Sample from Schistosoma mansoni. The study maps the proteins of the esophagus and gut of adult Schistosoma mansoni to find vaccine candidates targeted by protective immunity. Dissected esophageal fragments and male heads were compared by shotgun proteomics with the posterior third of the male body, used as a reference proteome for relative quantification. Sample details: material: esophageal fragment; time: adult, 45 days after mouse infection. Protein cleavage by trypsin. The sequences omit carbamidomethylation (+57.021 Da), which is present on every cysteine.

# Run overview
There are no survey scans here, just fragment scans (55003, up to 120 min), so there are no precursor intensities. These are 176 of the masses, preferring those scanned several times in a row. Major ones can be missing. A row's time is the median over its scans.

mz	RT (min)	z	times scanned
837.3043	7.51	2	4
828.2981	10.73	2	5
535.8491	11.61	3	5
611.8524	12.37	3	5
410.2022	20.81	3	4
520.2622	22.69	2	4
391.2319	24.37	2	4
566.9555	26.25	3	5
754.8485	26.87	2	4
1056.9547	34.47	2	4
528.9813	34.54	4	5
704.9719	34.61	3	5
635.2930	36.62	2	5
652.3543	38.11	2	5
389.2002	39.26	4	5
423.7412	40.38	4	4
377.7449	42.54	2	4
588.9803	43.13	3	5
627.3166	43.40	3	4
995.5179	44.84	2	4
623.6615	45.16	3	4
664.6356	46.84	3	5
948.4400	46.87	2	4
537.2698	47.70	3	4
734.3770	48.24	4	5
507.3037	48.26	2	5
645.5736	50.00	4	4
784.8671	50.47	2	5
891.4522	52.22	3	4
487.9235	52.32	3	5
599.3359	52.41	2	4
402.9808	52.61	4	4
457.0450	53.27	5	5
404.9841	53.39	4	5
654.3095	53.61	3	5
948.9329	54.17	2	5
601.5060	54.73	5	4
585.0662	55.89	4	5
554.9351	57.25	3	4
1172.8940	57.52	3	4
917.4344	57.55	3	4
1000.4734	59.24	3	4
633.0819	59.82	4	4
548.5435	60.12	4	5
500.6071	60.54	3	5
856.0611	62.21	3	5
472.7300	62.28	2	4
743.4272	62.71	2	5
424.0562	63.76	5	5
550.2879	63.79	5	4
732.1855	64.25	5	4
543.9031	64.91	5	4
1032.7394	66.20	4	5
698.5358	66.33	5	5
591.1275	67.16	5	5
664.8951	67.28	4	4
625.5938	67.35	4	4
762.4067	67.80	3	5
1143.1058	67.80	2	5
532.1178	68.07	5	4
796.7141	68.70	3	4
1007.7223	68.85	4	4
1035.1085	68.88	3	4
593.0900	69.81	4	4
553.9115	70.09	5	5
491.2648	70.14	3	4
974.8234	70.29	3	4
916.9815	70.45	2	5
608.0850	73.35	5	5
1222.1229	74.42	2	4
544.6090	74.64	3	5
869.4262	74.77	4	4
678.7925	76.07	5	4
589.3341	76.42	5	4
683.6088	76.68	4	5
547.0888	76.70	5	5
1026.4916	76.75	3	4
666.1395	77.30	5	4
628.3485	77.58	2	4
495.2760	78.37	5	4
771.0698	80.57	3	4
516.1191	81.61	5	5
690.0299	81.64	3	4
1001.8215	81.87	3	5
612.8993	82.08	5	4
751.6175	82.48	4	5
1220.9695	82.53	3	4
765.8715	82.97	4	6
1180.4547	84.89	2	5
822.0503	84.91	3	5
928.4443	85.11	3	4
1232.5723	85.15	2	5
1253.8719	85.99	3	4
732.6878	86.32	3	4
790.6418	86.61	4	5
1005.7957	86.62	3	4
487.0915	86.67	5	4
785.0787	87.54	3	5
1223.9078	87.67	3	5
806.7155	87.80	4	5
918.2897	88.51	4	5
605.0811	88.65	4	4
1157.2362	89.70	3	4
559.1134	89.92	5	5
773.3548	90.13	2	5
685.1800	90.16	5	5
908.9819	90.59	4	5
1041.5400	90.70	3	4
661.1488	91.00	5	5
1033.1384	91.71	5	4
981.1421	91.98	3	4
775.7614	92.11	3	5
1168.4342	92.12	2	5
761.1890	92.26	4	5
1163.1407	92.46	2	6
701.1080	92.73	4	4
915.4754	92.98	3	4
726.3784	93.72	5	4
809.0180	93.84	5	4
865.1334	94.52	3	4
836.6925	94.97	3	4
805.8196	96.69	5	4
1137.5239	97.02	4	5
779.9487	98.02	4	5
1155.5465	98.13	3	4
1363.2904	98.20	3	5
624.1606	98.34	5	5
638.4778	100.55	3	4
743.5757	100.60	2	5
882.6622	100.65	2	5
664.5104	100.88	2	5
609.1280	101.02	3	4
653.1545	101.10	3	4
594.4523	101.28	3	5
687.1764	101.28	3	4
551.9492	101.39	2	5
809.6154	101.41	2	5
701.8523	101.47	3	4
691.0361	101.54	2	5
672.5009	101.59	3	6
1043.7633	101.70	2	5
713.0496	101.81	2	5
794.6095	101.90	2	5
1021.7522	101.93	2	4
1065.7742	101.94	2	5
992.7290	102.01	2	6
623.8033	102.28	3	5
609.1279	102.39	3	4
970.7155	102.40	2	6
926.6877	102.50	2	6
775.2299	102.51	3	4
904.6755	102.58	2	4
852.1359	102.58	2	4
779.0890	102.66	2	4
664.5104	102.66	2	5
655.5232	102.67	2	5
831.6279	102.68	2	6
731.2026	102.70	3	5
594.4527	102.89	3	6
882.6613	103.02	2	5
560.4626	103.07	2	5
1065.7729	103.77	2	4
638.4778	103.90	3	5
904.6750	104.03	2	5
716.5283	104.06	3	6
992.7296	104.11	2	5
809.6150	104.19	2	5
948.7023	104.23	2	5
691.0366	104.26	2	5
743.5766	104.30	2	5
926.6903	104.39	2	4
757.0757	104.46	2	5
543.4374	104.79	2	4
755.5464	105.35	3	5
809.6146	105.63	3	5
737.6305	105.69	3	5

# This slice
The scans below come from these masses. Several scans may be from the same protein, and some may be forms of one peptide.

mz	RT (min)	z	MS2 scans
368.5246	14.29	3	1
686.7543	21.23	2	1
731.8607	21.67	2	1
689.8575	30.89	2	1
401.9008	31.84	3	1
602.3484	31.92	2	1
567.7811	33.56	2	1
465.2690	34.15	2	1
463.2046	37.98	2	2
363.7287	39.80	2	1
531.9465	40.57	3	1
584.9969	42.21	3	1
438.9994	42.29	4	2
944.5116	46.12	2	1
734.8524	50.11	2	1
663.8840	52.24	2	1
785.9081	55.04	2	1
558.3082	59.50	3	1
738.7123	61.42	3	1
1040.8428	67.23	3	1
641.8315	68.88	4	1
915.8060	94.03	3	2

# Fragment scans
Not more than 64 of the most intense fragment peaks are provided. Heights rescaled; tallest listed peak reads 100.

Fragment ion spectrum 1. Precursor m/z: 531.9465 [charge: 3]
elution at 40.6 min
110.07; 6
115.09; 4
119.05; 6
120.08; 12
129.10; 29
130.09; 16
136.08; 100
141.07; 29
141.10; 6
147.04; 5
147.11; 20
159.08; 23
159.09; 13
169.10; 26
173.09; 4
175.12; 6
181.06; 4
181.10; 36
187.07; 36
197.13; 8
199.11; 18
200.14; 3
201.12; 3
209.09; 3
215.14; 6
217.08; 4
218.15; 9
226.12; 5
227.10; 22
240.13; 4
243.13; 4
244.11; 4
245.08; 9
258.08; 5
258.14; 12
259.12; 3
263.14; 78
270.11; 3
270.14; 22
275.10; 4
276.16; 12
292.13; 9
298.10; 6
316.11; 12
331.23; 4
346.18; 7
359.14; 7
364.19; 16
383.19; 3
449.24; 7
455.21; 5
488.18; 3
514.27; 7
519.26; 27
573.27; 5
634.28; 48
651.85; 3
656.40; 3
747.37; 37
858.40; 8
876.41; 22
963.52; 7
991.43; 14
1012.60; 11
Assigned peaks: 147.11 -> y1 +K, 218.15 -> y2 +A, 331.23 -> y3 +L, 963.52 -> y8, 651.85 -> y11++ +PEI, 292.13 -> b2 +YQ, 129.10 -> y1-H2O, 130.09 -> y1-NH3, 200.14 -> y2-H2O, 201.12 -> y2-NH3, 656.40 -> y6-CH4SO, 1012.60 -> y9-CH4SO, 275.10 -> b2-NH3, 136.08 -> immonium Y
Top hit: YQPEIDKM(ox)IELAK
ID confidence: 0.90

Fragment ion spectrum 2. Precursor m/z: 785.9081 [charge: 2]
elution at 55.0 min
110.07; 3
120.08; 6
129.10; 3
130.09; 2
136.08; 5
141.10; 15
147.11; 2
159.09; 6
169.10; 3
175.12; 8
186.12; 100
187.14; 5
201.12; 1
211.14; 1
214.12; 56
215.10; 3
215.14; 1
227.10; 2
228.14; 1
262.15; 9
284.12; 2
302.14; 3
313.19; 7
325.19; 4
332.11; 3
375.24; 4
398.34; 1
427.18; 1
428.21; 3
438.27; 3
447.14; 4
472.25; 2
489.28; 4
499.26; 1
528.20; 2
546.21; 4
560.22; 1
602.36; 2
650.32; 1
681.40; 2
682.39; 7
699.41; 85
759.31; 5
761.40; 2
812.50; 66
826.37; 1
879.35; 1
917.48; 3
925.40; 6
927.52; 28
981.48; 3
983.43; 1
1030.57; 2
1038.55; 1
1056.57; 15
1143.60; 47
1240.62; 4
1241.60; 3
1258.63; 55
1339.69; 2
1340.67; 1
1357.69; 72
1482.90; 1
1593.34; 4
Assigned peaks: nothing assigned
Top hit: none found

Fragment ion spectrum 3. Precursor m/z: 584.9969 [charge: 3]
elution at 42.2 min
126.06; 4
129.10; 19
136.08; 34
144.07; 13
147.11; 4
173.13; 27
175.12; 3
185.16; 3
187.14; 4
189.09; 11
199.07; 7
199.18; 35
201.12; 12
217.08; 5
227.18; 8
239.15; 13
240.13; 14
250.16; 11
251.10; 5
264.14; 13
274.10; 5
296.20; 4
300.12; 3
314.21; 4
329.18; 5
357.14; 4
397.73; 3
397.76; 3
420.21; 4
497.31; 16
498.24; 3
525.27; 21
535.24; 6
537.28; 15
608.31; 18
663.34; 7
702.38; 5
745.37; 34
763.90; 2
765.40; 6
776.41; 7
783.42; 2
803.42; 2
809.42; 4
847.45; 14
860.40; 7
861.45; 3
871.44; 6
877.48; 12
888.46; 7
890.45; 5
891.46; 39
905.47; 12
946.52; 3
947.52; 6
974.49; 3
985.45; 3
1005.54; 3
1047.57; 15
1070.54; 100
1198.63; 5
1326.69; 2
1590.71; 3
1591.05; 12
Assigned peaks: 175.12 -> y1 +R, 537.28 -> y5, 608.31 -> y6 +A, 745.37 -> y7 +H, 860.40 -> y8 +D, 1070.54 -> y10 +PI, 1198.63 -> y11 +K, 1326.69 -> y12 +Q, 763.90 -> y14++ +SI, 227.18 -> b2 +LI, 314.21 -> b3 +S, 296.20 -> b3-H2O, 199.18 -> a2, 329.18 -> SIQ internal
Top hit: LISIQKPIDHASAFGR
ID confidence: 0.99

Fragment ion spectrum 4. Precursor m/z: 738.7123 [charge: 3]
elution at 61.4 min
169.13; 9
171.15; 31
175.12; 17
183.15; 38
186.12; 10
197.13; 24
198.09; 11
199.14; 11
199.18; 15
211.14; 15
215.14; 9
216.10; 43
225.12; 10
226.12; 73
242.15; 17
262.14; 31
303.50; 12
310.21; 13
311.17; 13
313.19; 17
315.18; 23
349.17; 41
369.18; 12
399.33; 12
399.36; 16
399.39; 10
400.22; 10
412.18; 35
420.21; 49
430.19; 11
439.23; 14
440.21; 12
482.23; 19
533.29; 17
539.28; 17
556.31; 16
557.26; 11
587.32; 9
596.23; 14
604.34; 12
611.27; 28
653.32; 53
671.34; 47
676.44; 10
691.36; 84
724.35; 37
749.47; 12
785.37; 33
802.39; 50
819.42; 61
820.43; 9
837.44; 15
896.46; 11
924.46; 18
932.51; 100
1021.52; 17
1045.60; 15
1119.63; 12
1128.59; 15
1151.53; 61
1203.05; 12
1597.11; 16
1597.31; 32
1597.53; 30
Assigned peaks: 262.14 -> y2 +DK, 349.17 -> y3 +S, 420.21 -> y4 +A, 533.29 -> y5 +I, 604.34 -> y6 +A, 691.36 -> y7 +S, 819.42 -> y8 +Q, 932.51 -> y9 +L, 1045.60 -> y10 +L, 242.15 -> b2 +QL, 556.31 -> b5 +SQV, 671.34 -> b6 +D, 802.39 -> y8-NH3, 225.12 -> b2-NH3, 311.17 -> b3-H2O, 439.23 -> b4-H2O, 440.21 -> b4-NH3, 539.28 -> b5-NH3, 653.32 -> b6-H2O, 1151.53 -> b11-H2O, 198.09 -> SQ-H2O internal, 216.10 -> SQ internal, 226.12 -> PQ internal, 400.22 -> LQSA internal, 412.18 -> DPQA internal, 430.19 -> SQVD internal
Top hit: QLSQVDPQADSLLQSAIASDK
ID confidence: 0.99

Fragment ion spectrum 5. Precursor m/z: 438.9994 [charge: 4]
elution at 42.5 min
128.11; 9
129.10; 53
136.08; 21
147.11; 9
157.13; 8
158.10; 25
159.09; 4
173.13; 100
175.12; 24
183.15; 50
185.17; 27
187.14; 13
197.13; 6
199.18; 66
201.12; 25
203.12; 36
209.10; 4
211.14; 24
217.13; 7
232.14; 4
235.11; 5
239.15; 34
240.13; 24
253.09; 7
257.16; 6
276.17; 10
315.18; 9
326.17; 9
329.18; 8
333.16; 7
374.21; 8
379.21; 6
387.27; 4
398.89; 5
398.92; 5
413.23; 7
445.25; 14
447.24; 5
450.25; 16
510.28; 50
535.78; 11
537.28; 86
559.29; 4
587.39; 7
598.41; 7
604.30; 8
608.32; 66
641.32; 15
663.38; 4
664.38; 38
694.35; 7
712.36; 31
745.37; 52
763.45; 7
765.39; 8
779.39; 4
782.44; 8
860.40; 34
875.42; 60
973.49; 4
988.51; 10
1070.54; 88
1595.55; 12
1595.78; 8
Same neutral mass as scan 3, at another charge and at about the same time. The peaks in common include scan 3's y1, y5, y6, y7, y8 and y10.
Assigned peaks: 175.12 -> y1 +R, 232.14 -> y2 +G, 379.21 -> y3 +F, 450.25 -> y4 +A, 537.28 -> y5 +S, 608.32 -> y6 +A, 745.37 -> y7 +H, 860.40 -> y8 +D, 973.49 -> y9 +I, 1070.54 -> y10 +P, 535.78 -> y10++, 199.18 -> a2, 326.17 -> PID internal, 329.18 -> SIQ internal
Top hit: LISIQKPIDHASAFGR
ID confidence: 0.99

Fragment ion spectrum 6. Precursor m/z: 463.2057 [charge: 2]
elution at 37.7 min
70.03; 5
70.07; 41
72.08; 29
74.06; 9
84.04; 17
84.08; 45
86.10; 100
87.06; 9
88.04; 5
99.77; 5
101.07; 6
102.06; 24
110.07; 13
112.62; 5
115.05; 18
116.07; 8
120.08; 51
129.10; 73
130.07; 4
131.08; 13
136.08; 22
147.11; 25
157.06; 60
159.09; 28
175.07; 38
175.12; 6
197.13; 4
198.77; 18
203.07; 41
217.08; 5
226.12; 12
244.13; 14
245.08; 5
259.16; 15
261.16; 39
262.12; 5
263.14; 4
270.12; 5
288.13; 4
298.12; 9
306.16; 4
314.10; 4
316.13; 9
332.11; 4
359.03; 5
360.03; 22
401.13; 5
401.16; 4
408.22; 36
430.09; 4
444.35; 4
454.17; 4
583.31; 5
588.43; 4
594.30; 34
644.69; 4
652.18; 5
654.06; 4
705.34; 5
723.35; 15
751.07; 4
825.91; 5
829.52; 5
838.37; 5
Assigned peaks: 147.11 -> y1 +K, 261.16 -> y2 +N, 408.22 -> y3 +F, 594.30 -> y4 +W, 723.35 -> y5 +E, 838.37 -> y6 +D, 203.07 -> b2 +SD, 332.11 -> b3 +E, 129.10 -> y1-H2O, 244.13 -> y2-NH3, 705.34 -> y5-H2O, 314.10 -> b3-H2O, 175.07 -> a2, 84.04 -> immonium E-H2O, 84.08 -> immonium K-NH3, 87.06 -> immonium N, 88.04 -> immonium D, 102.06 -> immonium E, 120.08 -> immonium F, 159.09 -> immonium W
Top hit: SDEWFNK
ID confidence: 0.99

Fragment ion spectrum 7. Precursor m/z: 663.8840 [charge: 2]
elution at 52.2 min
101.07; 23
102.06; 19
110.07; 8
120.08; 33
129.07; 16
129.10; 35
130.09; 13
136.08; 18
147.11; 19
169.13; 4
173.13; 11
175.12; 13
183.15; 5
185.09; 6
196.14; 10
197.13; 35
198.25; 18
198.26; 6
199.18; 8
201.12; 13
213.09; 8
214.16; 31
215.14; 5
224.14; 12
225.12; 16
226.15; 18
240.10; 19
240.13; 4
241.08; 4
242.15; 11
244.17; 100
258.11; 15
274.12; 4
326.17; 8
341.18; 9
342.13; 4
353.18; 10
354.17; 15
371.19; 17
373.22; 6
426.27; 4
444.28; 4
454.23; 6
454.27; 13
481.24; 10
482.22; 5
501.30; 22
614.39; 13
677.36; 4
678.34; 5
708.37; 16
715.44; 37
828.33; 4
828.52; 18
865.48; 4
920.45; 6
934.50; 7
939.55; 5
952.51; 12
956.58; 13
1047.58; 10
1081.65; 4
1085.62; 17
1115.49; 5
Assigned peaks: 147.11 -> y1 +K, 244.17 -> y2 +P, 444.28 -> y4 +SI, 501.30 -> y5 +G, 614.39 -> y6 +L, 715.44 -> y7 +T, 828.52 -> y8 +I, 956.58 -> y9 +Q, 1085.62 -> y10 +E, 242.15 -> b2 +QL, 371.19 -> b3 +E, 129.10 -> y1-H2O, 130.09 -> y1-NH3, 226.15 -> y2-H2O, 426.27 -> y4-H2O, 939.55 -> y9-NH3, 224.14 -> b2-H2O, 225.12 -> b2-NH3, 353.18 -> b3-H2O, 354.17 -> b3-NH3, 481.24 -> b4-H2O, 482.22 -> b4-NH3, 865.48 -> b8-H2O, 952.51 -> b9-H2O, 101.07 -> a1, 214.16 -> a2, 173.13 -> SI-CO internal, 197.13 -> IT-H2O internal, 201.12 -> SI internal, 215.14 -> IT internal, 240.10 -> EQ-H2O internal, 258.11 -> EQ internal, 102.06 -> immonium E
Top hit: QLEQITLGSIPK
ID confidence: 0.99

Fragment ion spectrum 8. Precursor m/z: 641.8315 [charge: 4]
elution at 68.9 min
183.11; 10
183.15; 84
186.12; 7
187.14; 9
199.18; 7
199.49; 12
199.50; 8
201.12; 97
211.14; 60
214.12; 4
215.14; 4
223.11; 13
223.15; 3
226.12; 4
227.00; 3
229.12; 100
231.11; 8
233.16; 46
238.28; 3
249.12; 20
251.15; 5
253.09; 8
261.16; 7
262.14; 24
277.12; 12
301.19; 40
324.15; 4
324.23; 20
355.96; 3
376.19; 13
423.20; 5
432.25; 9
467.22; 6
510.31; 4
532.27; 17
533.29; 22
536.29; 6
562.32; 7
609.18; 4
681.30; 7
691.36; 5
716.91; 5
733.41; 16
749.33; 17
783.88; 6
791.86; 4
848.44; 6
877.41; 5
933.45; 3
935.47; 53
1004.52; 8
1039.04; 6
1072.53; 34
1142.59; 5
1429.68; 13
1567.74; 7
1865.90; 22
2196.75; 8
Assigned peaks: 262.14 -> y2 +DK, 432.25 -> y4 +GL, 533.29 -> y5 +T, 733.41 -> y7 +TV, 848.44 -> y8 +D, 935.47 -> y9 +S, 1072.53 -> y10 +H, 1429.68 -> y13 +DEL, 783.88 -> y14++ +H, 1865.90 -> y16 +LW, 933.45 -> y16++, 229.12 -> b2 +VE, 376.19 -> b3 +F, 201.12 -> a2, 183.15 -> LP-CO internal, 211.14 -> LP internal, 223.15 -> LH-CO internal, 233.16 -> FL-CO internal, 249.12 -> EF-CO internal, 251.15 -> LH internal, 253.09 -> HD internal, 261.16 -> FL internal, 277.12 -> EF internal, 324.15 -> WH internal, 324.23 -> LPI internal, 467.22 -> ELHS internal, 510.31 -> PILW internal
Top hit: VEFLPILWHDELHSDTVTGLDK
ID confidence: 0.99

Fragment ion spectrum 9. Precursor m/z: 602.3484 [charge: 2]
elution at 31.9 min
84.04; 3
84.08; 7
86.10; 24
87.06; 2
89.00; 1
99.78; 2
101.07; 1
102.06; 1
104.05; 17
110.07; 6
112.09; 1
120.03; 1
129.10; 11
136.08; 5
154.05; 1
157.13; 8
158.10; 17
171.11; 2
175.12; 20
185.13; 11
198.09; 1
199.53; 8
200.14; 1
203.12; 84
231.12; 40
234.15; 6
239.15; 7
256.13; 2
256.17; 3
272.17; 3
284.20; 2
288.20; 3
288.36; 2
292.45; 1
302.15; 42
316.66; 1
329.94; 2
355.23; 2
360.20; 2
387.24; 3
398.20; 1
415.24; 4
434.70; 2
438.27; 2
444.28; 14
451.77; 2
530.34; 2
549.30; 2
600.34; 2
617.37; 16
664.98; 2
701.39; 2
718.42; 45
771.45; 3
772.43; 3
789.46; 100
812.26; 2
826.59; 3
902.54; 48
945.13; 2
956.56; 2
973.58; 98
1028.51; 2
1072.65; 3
Assigned peaks: 175.12 -> y1 +R, 530.34 -> y4 +NLK, 617.37 -> y5 +S, 718.42 -> y6 +T, 789.46 -> y7 +A, 902.54 -> y8 +L, 451.77 -> y8++, 973.58 -> y9 +A, 1072.65 -> y10 +V, 231.12 -> b2 +MV, 302.15 -> b3 +A, 415.24 -> b4 +L, 600.34 -> y5-NH3, 701.39 -> y6-NH3, 771.45 -> y7-H2O, 772.43 -> y7-NH3, 956.56 -> y9-NH3, 203.12 -> a2, 387.24 -> a4, 157.13 -> AL-CO internal, 171.11 -> VA internal, 185.13 -> AL internal, 256.17 -> ALA internal, 284.20 -> VAL internal, 355.23 -> VALA internal, 84.08 -> immonium K-NH3, 86.10 -> immonium L/I, 87.06 -> immonium N, 104.05 -> immonium M, 112.09 -> immonium R-NH3
Top hit: MVALATSNLKR
ID confidence: 0.99

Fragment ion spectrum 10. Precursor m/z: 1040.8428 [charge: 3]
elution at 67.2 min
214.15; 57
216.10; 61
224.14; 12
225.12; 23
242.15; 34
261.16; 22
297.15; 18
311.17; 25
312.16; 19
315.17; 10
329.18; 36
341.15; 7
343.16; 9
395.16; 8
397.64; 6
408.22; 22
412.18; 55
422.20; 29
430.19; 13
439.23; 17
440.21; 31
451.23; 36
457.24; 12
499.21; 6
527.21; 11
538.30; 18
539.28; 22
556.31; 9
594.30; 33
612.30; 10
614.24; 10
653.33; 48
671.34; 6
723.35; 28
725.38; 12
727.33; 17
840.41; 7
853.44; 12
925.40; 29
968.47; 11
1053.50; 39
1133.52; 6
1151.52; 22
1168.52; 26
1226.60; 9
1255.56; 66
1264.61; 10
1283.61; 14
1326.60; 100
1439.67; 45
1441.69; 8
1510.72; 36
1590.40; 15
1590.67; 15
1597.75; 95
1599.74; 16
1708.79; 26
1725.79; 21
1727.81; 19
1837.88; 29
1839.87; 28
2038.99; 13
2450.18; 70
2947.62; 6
Against scan 4, this peptide measures about 906.39 Da heavier. The peaks in common include scan 4's b2, b5 and b6. Shifted by that mass: scan 4's y2 to 1168.52 (y9 here), y3 to 1255.56 (y10 here), y4 to 1326.60 (y11 here), y5 to 1439.67 (y12 here), y6 to 1510.72 (y13 here).
Assigned peaks: 261.16 -> y2 +NK, 408.22 -> y3 +F, 594.30 -> y4 +W, 723.35 -> y5 +E, 925.40 -> y7 +SD, 1053.50 -> y8 +K, 1168.52 -> y9 +D, 1255.56 -> y10 +S, 1326.60 -> y11 +A, 1439.67 -> y12 +I, 1510.72 -> y13 +A, 1597.75 -> y14 +S, 1725.79 -> y15 +Q, 2038.99 -> y18 +SLL, 2450.18 -> y22, 242.15 -> b2 +QL, 329.18 -> b3 +S, 457.24 -> b4 +Q, 556.31 -> b5 +V, 671.34 -> b6 +D, 1708.79 -> y15-NH3, 224.14 -> b2-H2O, 225.12 -> b2-NH3, 311.17 -> b3-H2O, 312.16 -> b3-NH3, 439.23 -> b4-H2O, 440.21 -> b4-NH3, 538.30 -> b5-H2O, 539.28 -> b5-NH3, 653.33 -> b6-H2O, 1151.52 -> b11-H2O, 1264.61 -> b12-H2O, 214.15 -> a2, 216.10 -> SQ internal, 297.15 -> PQA internal, 315.17 -> SQV internal, 341.15 -> DPQ internal, 343.16 -> QVD internal, 412.18 -> DPQA internal, 430.19 -> SQVD internal, 499.21 -> PQADS internal, 612.30 -> PQADSL internal
Top hit: QLSQVDPQADSLLQSAIASDKSDEWFNK
ID confidence: 0.99

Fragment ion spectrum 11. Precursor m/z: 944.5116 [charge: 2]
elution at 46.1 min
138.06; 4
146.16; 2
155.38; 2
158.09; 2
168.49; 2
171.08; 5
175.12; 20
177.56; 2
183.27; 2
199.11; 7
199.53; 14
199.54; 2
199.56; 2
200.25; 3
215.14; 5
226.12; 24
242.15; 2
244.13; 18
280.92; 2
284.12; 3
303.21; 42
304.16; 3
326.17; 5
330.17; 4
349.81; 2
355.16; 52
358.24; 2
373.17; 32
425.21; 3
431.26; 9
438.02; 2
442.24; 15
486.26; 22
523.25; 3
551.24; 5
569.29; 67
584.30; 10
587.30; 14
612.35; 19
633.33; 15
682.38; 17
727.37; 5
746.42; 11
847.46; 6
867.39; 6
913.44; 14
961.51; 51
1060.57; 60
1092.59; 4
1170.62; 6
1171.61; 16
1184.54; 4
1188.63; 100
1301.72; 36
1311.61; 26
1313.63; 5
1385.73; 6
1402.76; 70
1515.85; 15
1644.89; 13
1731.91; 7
Assigned peaks: nothing assigned
Top hit: no peptide assigned

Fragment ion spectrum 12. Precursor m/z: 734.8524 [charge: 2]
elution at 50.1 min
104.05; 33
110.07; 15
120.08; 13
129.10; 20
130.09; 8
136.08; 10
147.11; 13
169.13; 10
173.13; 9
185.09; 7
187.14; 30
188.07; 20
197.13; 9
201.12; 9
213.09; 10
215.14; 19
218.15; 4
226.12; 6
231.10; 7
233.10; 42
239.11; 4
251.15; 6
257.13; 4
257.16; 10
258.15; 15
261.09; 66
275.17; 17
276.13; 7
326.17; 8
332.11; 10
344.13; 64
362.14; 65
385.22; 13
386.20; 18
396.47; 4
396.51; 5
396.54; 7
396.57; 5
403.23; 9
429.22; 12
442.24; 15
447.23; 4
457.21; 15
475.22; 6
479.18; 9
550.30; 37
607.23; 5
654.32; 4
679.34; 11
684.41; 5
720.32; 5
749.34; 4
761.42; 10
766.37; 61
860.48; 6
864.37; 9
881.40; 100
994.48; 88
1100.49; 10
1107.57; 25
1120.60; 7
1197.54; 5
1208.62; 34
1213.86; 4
Assigned peaks: 147.11 -> y1 +K, 275.17 -> y2 +Q, 403.23 -> y3 +Q, 550.30 -> y4 +F, 679.34 -> y5 +E, 766.37 -> y6 +S, 881.40 -> y7 +D, 994.48 -> y8 +I, 1107.57 -> y9 +L, 1208.62 -> y10 +T, 261.09 -> b2 +ME, 362.14 -> b3 +T, 475.22 -> b4 +L, 129.10 -> y1-H2O, 130.09 -> y1-NH3, 257.16 -> y2-H2O, 258.15 -> y2-NH3, 385.22 -> y3-H2O, 386.20 -> y3-NH3, 749.34 -> y6-NH3, 864.37 -> y7-NH3, 344.13 -> b3-H2O, 457.21 -> b4-H2O, 233.10 -> a2, 447.23 -> a4, 187.14 -> TL-CO internal, 197.13 -> TL-H2O internal, 213.09 -> ET-H2O internal, 215.14 -> TL internal, 231.10 -> ET internal, 257.13 -> QQ internal, 276.13 -> FQ internal, 332.11 -> DSE internal, 479.18 -> DSEF internal, 104.05 -> immonium M, 120.08 -> immonium F
Top hit: METLIDSEFQQK
ID confidence: 0.99

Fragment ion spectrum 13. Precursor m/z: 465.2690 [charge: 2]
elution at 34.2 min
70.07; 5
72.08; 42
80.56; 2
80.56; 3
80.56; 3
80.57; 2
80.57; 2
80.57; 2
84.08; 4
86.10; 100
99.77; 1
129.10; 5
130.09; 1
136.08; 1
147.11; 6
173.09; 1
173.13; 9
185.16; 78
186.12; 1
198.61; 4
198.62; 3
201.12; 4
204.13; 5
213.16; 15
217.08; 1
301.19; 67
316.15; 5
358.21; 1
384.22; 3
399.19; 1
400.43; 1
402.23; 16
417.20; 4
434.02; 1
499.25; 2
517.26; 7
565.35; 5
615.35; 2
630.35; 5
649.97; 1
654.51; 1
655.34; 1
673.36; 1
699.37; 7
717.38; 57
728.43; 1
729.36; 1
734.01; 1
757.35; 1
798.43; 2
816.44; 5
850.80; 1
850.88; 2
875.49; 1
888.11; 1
Assigned peaks: 147.11 -> y1 +K, 204.13 -> y2 +G, 301.19 -> y3 +P, 402.23 -> y4 +T, 517.26 -> y5 +D, 630.35 -> y6 +L, 717.38 -> y7 +S, 816.44 -> y8 +V, 213.16 -> b2 +LV, 129.10 -> y1-H2O, 130.09 -> y1-NH3, 186.12 -> y2-H2O, 384.22 -> y4-H2O, 499.25 -> y5-H2O, 699.37 -> y7-H2O, 798.43 -> y8-H2O, 185.16 -> a2, 173.13 -> SL-CO internal, 201.12 -> SL internal, 217.08 -> DT internal, 316.15 -> SLD internal, 417.20 -> SLDT internal, 70.07 -> immonium P, 72.08 -> immonium V, 84.08 -> immonium K-NH3, 86.10 -> immonium L/I
Top hit: LVSLDTPGK
ID confidence: 0.99

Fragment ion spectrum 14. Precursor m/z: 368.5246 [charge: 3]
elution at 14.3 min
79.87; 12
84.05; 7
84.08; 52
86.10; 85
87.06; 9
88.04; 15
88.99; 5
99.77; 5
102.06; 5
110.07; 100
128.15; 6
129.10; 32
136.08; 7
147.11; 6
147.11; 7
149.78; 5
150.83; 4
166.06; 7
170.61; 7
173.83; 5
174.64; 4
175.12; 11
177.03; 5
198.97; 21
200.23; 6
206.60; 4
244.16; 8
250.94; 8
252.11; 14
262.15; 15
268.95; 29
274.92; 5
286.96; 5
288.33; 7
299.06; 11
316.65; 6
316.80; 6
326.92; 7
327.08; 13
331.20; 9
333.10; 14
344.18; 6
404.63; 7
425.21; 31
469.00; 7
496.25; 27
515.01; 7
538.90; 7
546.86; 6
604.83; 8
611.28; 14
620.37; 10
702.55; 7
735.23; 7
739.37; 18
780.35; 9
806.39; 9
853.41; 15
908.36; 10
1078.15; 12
Assigned peaks: 175.12 -> y1 +R, 262.15 -> y2 +S, 425.21 -> y3 +Y, 496.25 -> y4 +A, 611.28 -> y5 +D, 739.37 -> y6 +K, 853.41 -> y7 +N, 252.11 -> HN internal, 84.08 -> immonium K-NH3, 86.10 -> immonium L/I, 87.06 -> immonium N, 88.04 -> immonium D, 110.07 -> immonium H, 136.08 -> immonium Y
Top hit: IHNKDAYSR
ID confidence: 0.99

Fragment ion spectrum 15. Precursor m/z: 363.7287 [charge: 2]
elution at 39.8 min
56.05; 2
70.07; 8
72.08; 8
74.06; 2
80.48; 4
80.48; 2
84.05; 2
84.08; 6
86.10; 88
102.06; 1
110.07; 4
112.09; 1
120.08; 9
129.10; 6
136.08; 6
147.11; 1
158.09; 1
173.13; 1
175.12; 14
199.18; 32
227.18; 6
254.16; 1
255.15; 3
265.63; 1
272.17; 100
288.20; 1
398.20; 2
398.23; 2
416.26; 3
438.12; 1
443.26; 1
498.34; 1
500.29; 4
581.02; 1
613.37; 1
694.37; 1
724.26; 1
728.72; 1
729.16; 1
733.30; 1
Assigned peaks: 147.11 -> y1 +K, 443.26 -> y4 +PQA, 500.29 -> y5 +G, 613.37 -> y6 +I, 227.18 -> b2 +LI, 129.10 -> y1-H2O, 199.18 -> a2, 70.07 -> immonium P, 84.05 -> immonium Q-NH3, 84.08 -> immonium K-NH3, 86.10 -> immonium L/I
Top hit: LIGPQAK
ID confidence: 0.98

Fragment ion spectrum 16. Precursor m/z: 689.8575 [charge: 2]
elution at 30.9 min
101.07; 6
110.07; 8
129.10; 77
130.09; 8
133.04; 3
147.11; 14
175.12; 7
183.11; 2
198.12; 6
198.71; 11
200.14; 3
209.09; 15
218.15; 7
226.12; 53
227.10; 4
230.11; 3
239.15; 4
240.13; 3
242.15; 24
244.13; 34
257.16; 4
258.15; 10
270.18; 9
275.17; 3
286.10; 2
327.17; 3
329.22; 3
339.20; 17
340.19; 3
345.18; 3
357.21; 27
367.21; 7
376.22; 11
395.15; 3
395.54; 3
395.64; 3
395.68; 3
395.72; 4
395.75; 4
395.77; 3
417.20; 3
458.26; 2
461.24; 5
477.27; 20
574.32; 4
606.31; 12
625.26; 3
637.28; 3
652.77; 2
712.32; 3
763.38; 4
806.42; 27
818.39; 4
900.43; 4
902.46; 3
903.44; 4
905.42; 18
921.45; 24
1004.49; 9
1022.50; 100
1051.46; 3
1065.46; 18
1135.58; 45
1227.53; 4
Assigned peaks: 147.11 -> y1 +K, 275.17 -> y2 +Q, 376.22 -> y3 +T, 477.27 -> y4 +T, 606.31 -> y5 +E, 806.42 -> y7 +SI, 921.45 -> y8 +D, 1022.50 -> y9 +T, 1135.58 -> y10 +I, 244.13 -> b2 +DK, 357.21 -> b3 +I, 458.26 -> b4 +T, 129.10 -> y1-H2O, 130.09 -> y1-NH3, 257.16 -> y2-H2O, 258.15 -> y2-NH3, 903.44 -> y8-H2O, 1004.49 -> y9-H2O, 226.12 -> b2-H2O, 227.10 -> b2-NH3, 339.20 -> b3-H2O, 340.19 -> b3-NH3, 329.22 -> a3, 230.11 -> TQ internal, 417.20 -> ITDS internal, 101.07 -> immonium Q
Top hit: DKITDSIETTQK
ID confidence: 0.99

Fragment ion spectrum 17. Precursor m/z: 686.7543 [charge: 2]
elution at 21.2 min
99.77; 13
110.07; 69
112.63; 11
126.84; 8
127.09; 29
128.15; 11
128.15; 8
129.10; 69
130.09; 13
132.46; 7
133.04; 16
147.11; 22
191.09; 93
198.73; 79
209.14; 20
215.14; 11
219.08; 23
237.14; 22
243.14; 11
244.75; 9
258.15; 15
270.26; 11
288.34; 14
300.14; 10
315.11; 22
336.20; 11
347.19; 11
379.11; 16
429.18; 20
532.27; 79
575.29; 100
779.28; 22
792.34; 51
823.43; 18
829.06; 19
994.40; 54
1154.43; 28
Assigned peaks: 147.11 -> y1 +K, 347.19 -> y3 +AE, 575.29 -> y5 +PM, 792.34 -> y7 +GC, 994.40 -> y9 +SD, 1154.43 -> y10 +C, 219.08 -> b2 +M(ox)A, 379.11 -> b3 +C, 129.10 -> y1-H2O, 130.09 -> y1-NH3, 258.15 -> y2-H2O, 315.11 -> b3-CH4SO, 191.09 -> a2, 300.14 -> PMA internal, 429.18 -> PMAE internal, 133.04 -> immonium C(cam)
Top hit: M(ox)ACSDGCPMAEK
ID confidence: 0.99

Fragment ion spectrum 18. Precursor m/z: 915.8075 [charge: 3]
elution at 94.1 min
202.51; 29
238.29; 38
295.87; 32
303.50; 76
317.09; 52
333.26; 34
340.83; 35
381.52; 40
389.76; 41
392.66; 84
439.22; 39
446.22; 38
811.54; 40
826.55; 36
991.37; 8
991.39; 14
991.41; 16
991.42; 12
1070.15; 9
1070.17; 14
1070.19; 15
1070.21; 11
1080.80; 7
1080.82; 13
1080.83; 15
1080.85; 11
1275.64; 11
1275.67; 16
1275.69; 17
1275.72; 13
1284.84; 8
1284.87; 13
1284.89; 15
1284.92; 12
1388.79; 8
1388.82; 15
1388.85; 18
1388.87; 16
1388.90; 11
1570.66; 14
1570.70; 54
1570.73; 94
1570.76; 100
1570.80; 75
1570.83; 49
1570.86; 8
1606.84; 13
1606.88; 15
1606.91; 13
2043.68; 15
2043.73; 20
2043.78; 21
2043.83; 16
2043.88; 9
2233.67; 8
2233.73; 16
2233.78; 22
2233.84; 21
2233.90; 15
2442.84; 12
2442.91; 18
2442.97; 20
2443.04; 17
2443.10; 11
Assigned peaks: nothing assigned
Top hit: no peptide assigned

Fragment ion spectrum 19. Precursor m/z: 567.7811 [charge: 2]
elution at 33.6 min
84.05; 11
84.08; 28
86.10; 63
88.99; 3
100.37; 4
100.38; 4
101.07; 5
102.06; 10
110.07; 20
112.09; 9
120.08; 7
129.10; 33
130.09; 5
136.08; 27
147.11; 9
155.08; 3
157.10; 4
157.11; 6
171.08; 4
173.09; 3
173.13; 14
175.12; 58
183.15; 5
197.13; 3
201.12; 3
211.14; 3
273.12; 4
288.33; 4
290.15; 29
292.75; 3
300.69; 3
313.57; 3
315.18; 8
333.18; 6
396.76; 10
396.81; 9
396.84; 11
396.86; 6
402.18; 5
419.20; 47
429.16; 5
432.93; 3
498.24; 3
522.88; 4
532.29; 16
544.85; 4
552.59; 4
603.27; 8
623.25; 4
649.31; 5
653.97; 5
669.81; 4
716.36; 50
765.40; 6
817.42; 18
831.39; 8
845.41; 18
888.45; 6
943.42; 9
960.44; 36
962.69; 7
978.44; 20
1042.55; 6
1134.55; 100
Assigned peaks: 175.12 -> y1 +R, 290.15 -> y2 +D, 603.27 -> y5 +PSE, 716.36 -> y6 +L, 831.39 -> y7 +D, 978.44 -> y8 +F, 419.20 -> b3 +RFD, 532.29 -> b4 +L, 315.18 -> b5++ +P, 845.41 -> b7 +SE, 960.44 -> b8 +D, 157.11 -> y1-H2O, 273.12 -> y2-NH3, 402.18 -> b3-NH3, 943.42 -> b8-NH3, 817.42 -> a7, 1134.55 -> precursor, 183.15 -> LP-CO internal, 211.14 -> LP internal, 429.16 -> PSED internal, 84.05 -> immonium E-H2O, 86.10 -> immonium L/I, 102.06 -> immonium E, 112.09 -> immonium R-NH3, 120.08 -> immonium F
Top hit: RFDLPSEDR
ID confidence: 0.99

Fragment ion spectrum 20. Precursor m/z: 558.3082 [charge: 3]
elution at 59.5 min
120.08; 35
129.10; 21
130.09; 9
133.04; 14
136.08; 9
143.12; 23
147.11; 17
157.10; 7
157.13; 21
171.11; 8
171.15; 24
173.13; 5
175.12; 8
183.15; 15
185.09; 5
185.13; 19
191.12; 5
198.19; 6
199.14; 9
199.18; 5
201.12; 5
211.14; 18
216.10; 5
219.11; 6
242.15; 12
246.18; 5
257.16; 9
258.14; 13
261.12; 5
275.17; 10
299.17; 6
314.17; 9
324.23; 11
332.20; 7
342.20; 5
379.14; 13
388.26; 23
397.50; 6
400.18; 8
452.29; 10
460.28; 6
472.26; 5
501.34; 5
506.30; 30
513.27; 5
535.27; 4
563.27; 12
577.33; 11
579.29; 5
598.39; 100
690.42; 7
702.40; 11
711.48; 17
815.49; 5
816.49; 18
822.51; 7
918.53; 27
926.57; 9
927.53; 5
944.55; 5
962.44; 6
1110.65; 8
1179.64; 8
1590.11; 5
Assigned peaks: 147.11 -> y1 +K, 275.17 -> y2 +Q, 388.26 -> y3 +L, 501.34 -> y4 +I, 598.39 -> y5 +P, 711.48 -> y6 +L, 926.57 -> y8 +SQ, 1110.65 -> y10 +PS, 185.13 -> b2 +IA, 332.20 -> b3 +F, 563.27 -> b5 +AC, 962.44 -> b9, 129.10 -> y1-H2O, 130.09 -> y1-NH3, 257.16 -> y2-H2O, 258.14 -> y2-NH3, 822.51 -> y7-NH3, 157.13 -> a2, 535.27 -> a5, 157.10 -> PS-CO internal, 183.15 -> LP-CO internal, 185.09 -> PS internal, 191.12 -> AF-CO internal, 211.14 -> LP internal, 216.10 -> SQ internal, 219.11 -> AF internal, 242.15 -> QL internal, 324.23 -> LPI internal, 379.14 -> FAC internal, 400.18 -> PSSQ internal, 452.29 -> QLPI internal, 513.27 -> PSSQL internal, 120.08 -> immonium F, 133.04 -> immonium C(cam)
Top hit: IAFACPSSQLPILQK
ID confidence: 0.99
Likely interfering peptide: VVDLLAPYVK/2 at m/z 558.84, with 199.14 -> b2, 246.18 -> y2, 314.17 -> b3, 506.30 -> y4, 577.33 -> y5, 690.42 -> y6, 918.53 -> y8

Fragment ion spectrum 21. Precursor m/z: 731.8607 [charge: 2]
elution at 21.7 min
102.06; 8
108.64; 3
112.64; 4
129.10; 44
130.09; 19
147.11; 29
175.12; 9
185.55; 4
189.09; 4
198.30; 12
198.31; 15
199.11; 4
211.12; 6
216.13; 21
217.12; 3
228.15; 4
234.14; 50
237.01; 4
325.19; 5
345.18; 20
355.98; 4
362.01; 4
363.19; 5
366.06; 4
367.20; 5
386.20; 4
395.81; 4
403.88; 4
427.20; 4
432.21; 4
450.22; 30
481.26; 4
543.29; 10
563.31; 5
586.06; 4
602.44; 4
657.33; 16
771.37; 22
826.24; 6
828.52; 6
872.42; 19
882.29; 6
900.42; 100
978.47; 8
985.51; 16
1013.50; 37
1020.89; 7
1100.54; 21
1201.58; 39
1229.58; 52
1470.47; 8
Assigned peaks: 147.11 -> y1 +K, 234.14 -> y2 +S, 363.19 -> y3 +E, 450.22 -> y4 +S, 563.31 -> y5 +L, 228.15 -> b2 +AR, 543.29 -> b5 +DTV, 657.33 -> b6 +N, 771.37 -> b7 +N, 900.42 -> b8 +E, 1013.50 -> b9 +L, 1100.54 -> b10 +S, 1229.58 -> b11 +E, 129.10 -> y1-H2O, 130.09 -> y1-NH3, 216.13 -> y2-H2O, 217.12 -> y2-NH3, 345.18 -> y3-H2O, 432.21 -> y4-H2O, 211.12 -> b2-NH3, 427.20 -> b4-NH3, 872.42 -> a8, 985.51 -> a9, 1201.58 -> a11, 102.06 -> immonium E
Top hit: ARDTVNNELSESK
ID confidence: 0.99

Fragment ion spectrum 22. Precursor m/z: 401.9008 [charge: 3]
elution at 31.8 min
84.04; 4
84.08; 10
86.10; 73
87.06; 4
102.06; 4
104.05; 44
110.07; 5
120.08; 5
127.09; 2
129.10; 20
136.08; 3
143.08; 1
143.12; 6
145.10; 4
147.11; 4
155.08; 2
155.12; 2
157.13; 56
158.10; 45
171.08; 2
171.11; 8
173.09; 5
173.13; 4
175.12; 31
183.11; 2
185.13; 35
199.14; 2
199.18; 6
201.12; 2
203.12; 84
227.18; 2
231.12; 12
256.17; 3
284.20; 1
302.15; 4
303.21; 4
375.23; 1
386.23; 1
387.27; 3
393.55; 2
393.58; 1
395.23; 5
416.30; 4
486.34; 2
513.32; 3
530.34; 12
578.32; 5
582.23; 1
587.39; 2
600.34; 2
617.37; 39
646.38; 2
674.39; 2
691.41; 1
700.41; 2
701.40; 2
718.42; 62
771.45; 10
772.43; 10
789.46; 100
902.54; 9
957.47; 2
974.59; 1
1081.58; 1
The same neutral mass as scan 9, in a different charge state and at about the same time. Recurring here: scan 9's b2, b3, y1, y4, y5, y6, y7 and y8.
Assigned peaks: 175.12 -> y1 +R, 303.21 -> y2 +K, 416.30 -> y3 +L, 530.34 -> y4 +N, 617.37 -> y5 +S, 718.42 -> y6 +T, 789.46 -> y7 +A, 395.23 -> y7++, 902.54 -> y8 +L, 231.12 -> b2 +MV, 302.15 -> b3 +A, 513.32 -> y4-NH3, 600.34 -> y5-NH3, 700.41 -> y6-H2O, 701.40 -> y6-NH3, 771.45 -> y7-H2O, 772.43 -> y7-NH3, 386.23 -> y7-H2O++, 203.12 -> a2, 143.12 -> VA-CO internal, 145.10 -> AT-CO internal, 155.08 -> AT-H2O internal, 157.13 -> AL-CO internal, 171.11 -> VA internal, 173.09 -> AT internal, 185.13 -> AL internal, 256.17 -> ALA internal, 284.20 -> VAL internal, 84.08 -> immonium K-NH3, 86.10 -> immonium L/I, 87.06 -> immonium N, 104.05 -> immonium M
Top hit: MVALATSNLKR
ID confidence: 0.99

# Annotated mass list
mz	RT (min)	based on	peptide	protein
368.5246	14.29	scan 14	IHNKDAYSR	Glyoxalase domain-containing protein 4 (A0A3Q0KBH1)
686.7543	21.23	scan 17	M(ox)ACSDGCPMAEK	Reticulon-like protein (A0A3Q0KD50)
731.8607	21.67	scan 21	ARDTVNNELSESK	Putative prefoldin subunit (G4VL14)
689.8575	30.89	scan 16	DKITDSIETTQK	Putative prefoldin subunit (G4VL14)
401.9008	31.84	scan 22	MVALATSNLKR	Glyoxalase domain-containing protein 4 (A0A3Q0KBH1)
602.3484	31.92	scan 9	MVALATSNLKR	Glyoxalase domain-containing protein 4 (A0A3Q0KBH1)
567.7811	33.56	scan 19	RFDLPSEDR	DDHD domain-containing protein (A0A5K4FFE9)
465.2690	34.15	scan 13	LVSLDTPGK	Glyoxalase domain-containing protein 4 (A0A3Q0KBH1)
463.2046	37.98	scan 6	SDEWFNK	Glyoxalase domain-containing protein 4 (A0A3Q0KBH1)
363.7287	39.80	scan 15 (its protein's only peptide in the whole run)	LIGPQAK	Gag-pol polyprotein (Q4QQF3) (rests on one peptide)
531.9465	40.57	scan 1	YQPEIDKM(ox)IELAK	Reticulon-like protein (A0A3Q0KD50)
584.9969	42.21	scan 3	LISIQKPIDHASAFGR	Glyoxalase domain-containing protein 4 (A0A3Q0KBH1)
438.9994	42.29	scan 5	LISIQKPIDHASAFGR	Glyoxalase domain-containing protein 4 (A0A3Q0KBH1)
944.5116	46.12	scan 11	unlabelled	-
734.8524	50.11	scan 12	METLIDSEFQQK	DDHD domain-containing protein (A0A5K4FFE9)
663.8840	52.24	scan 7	QLEQITLGSIPK	DDHD domain-containing protein (A0A5K4FFE9)
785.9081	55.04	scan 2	unlabelled	-
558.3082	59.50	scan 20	IAFACPSSQLPILQK	Glyoxalase domain-containing protein 4 (A0A3Q0KBH1)
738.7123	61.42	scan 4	QLSQVDPQADSLLQSAIASDK	Glyoxalase domain-containing protein 4 (A0A3Q0KBH1)
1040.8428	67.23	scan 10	QLSQVDPQADSLLQSAIASDKSDEWFNK	Glyoxalase domain-containing protein 4 (A0A3Q0KBH1)
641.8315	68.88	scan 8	VEFLPILWHDELHSDTVTGLDK	DDHD domain-containing protein (A0A5K4FFE9)
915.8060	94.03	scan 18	unlabelled	-

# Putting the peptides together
- Scans 1 and 17: 2 peptides of Reticulon-like protein (A0A3Q0KD50). These scans cover residues 11-22 and 172-184 of its 213 residues.
- Scans 3, 4, 5, 6, 9, 10, 13, 14, 20 and 22: 8 peptides of Glyoxalase domain-containing protein 4 (A0A3Q0KBH1). These scans cover residues 91-99, 139-149, 183-213, 226-234 and 260-287 of its 294 residues.
- Scans 7, 8, 12 and 19: 4 peptides of DDHD domain-containing protein (A0A5K4FFE9). These scans cover residues 337-345, 480-513 and 934-945 of its 1382 residues.
- Scans 16 and 21: 2 peptides of Putative prefoldin subunit (G4VL14). These scans cover residues 82-106 of its 118 residues.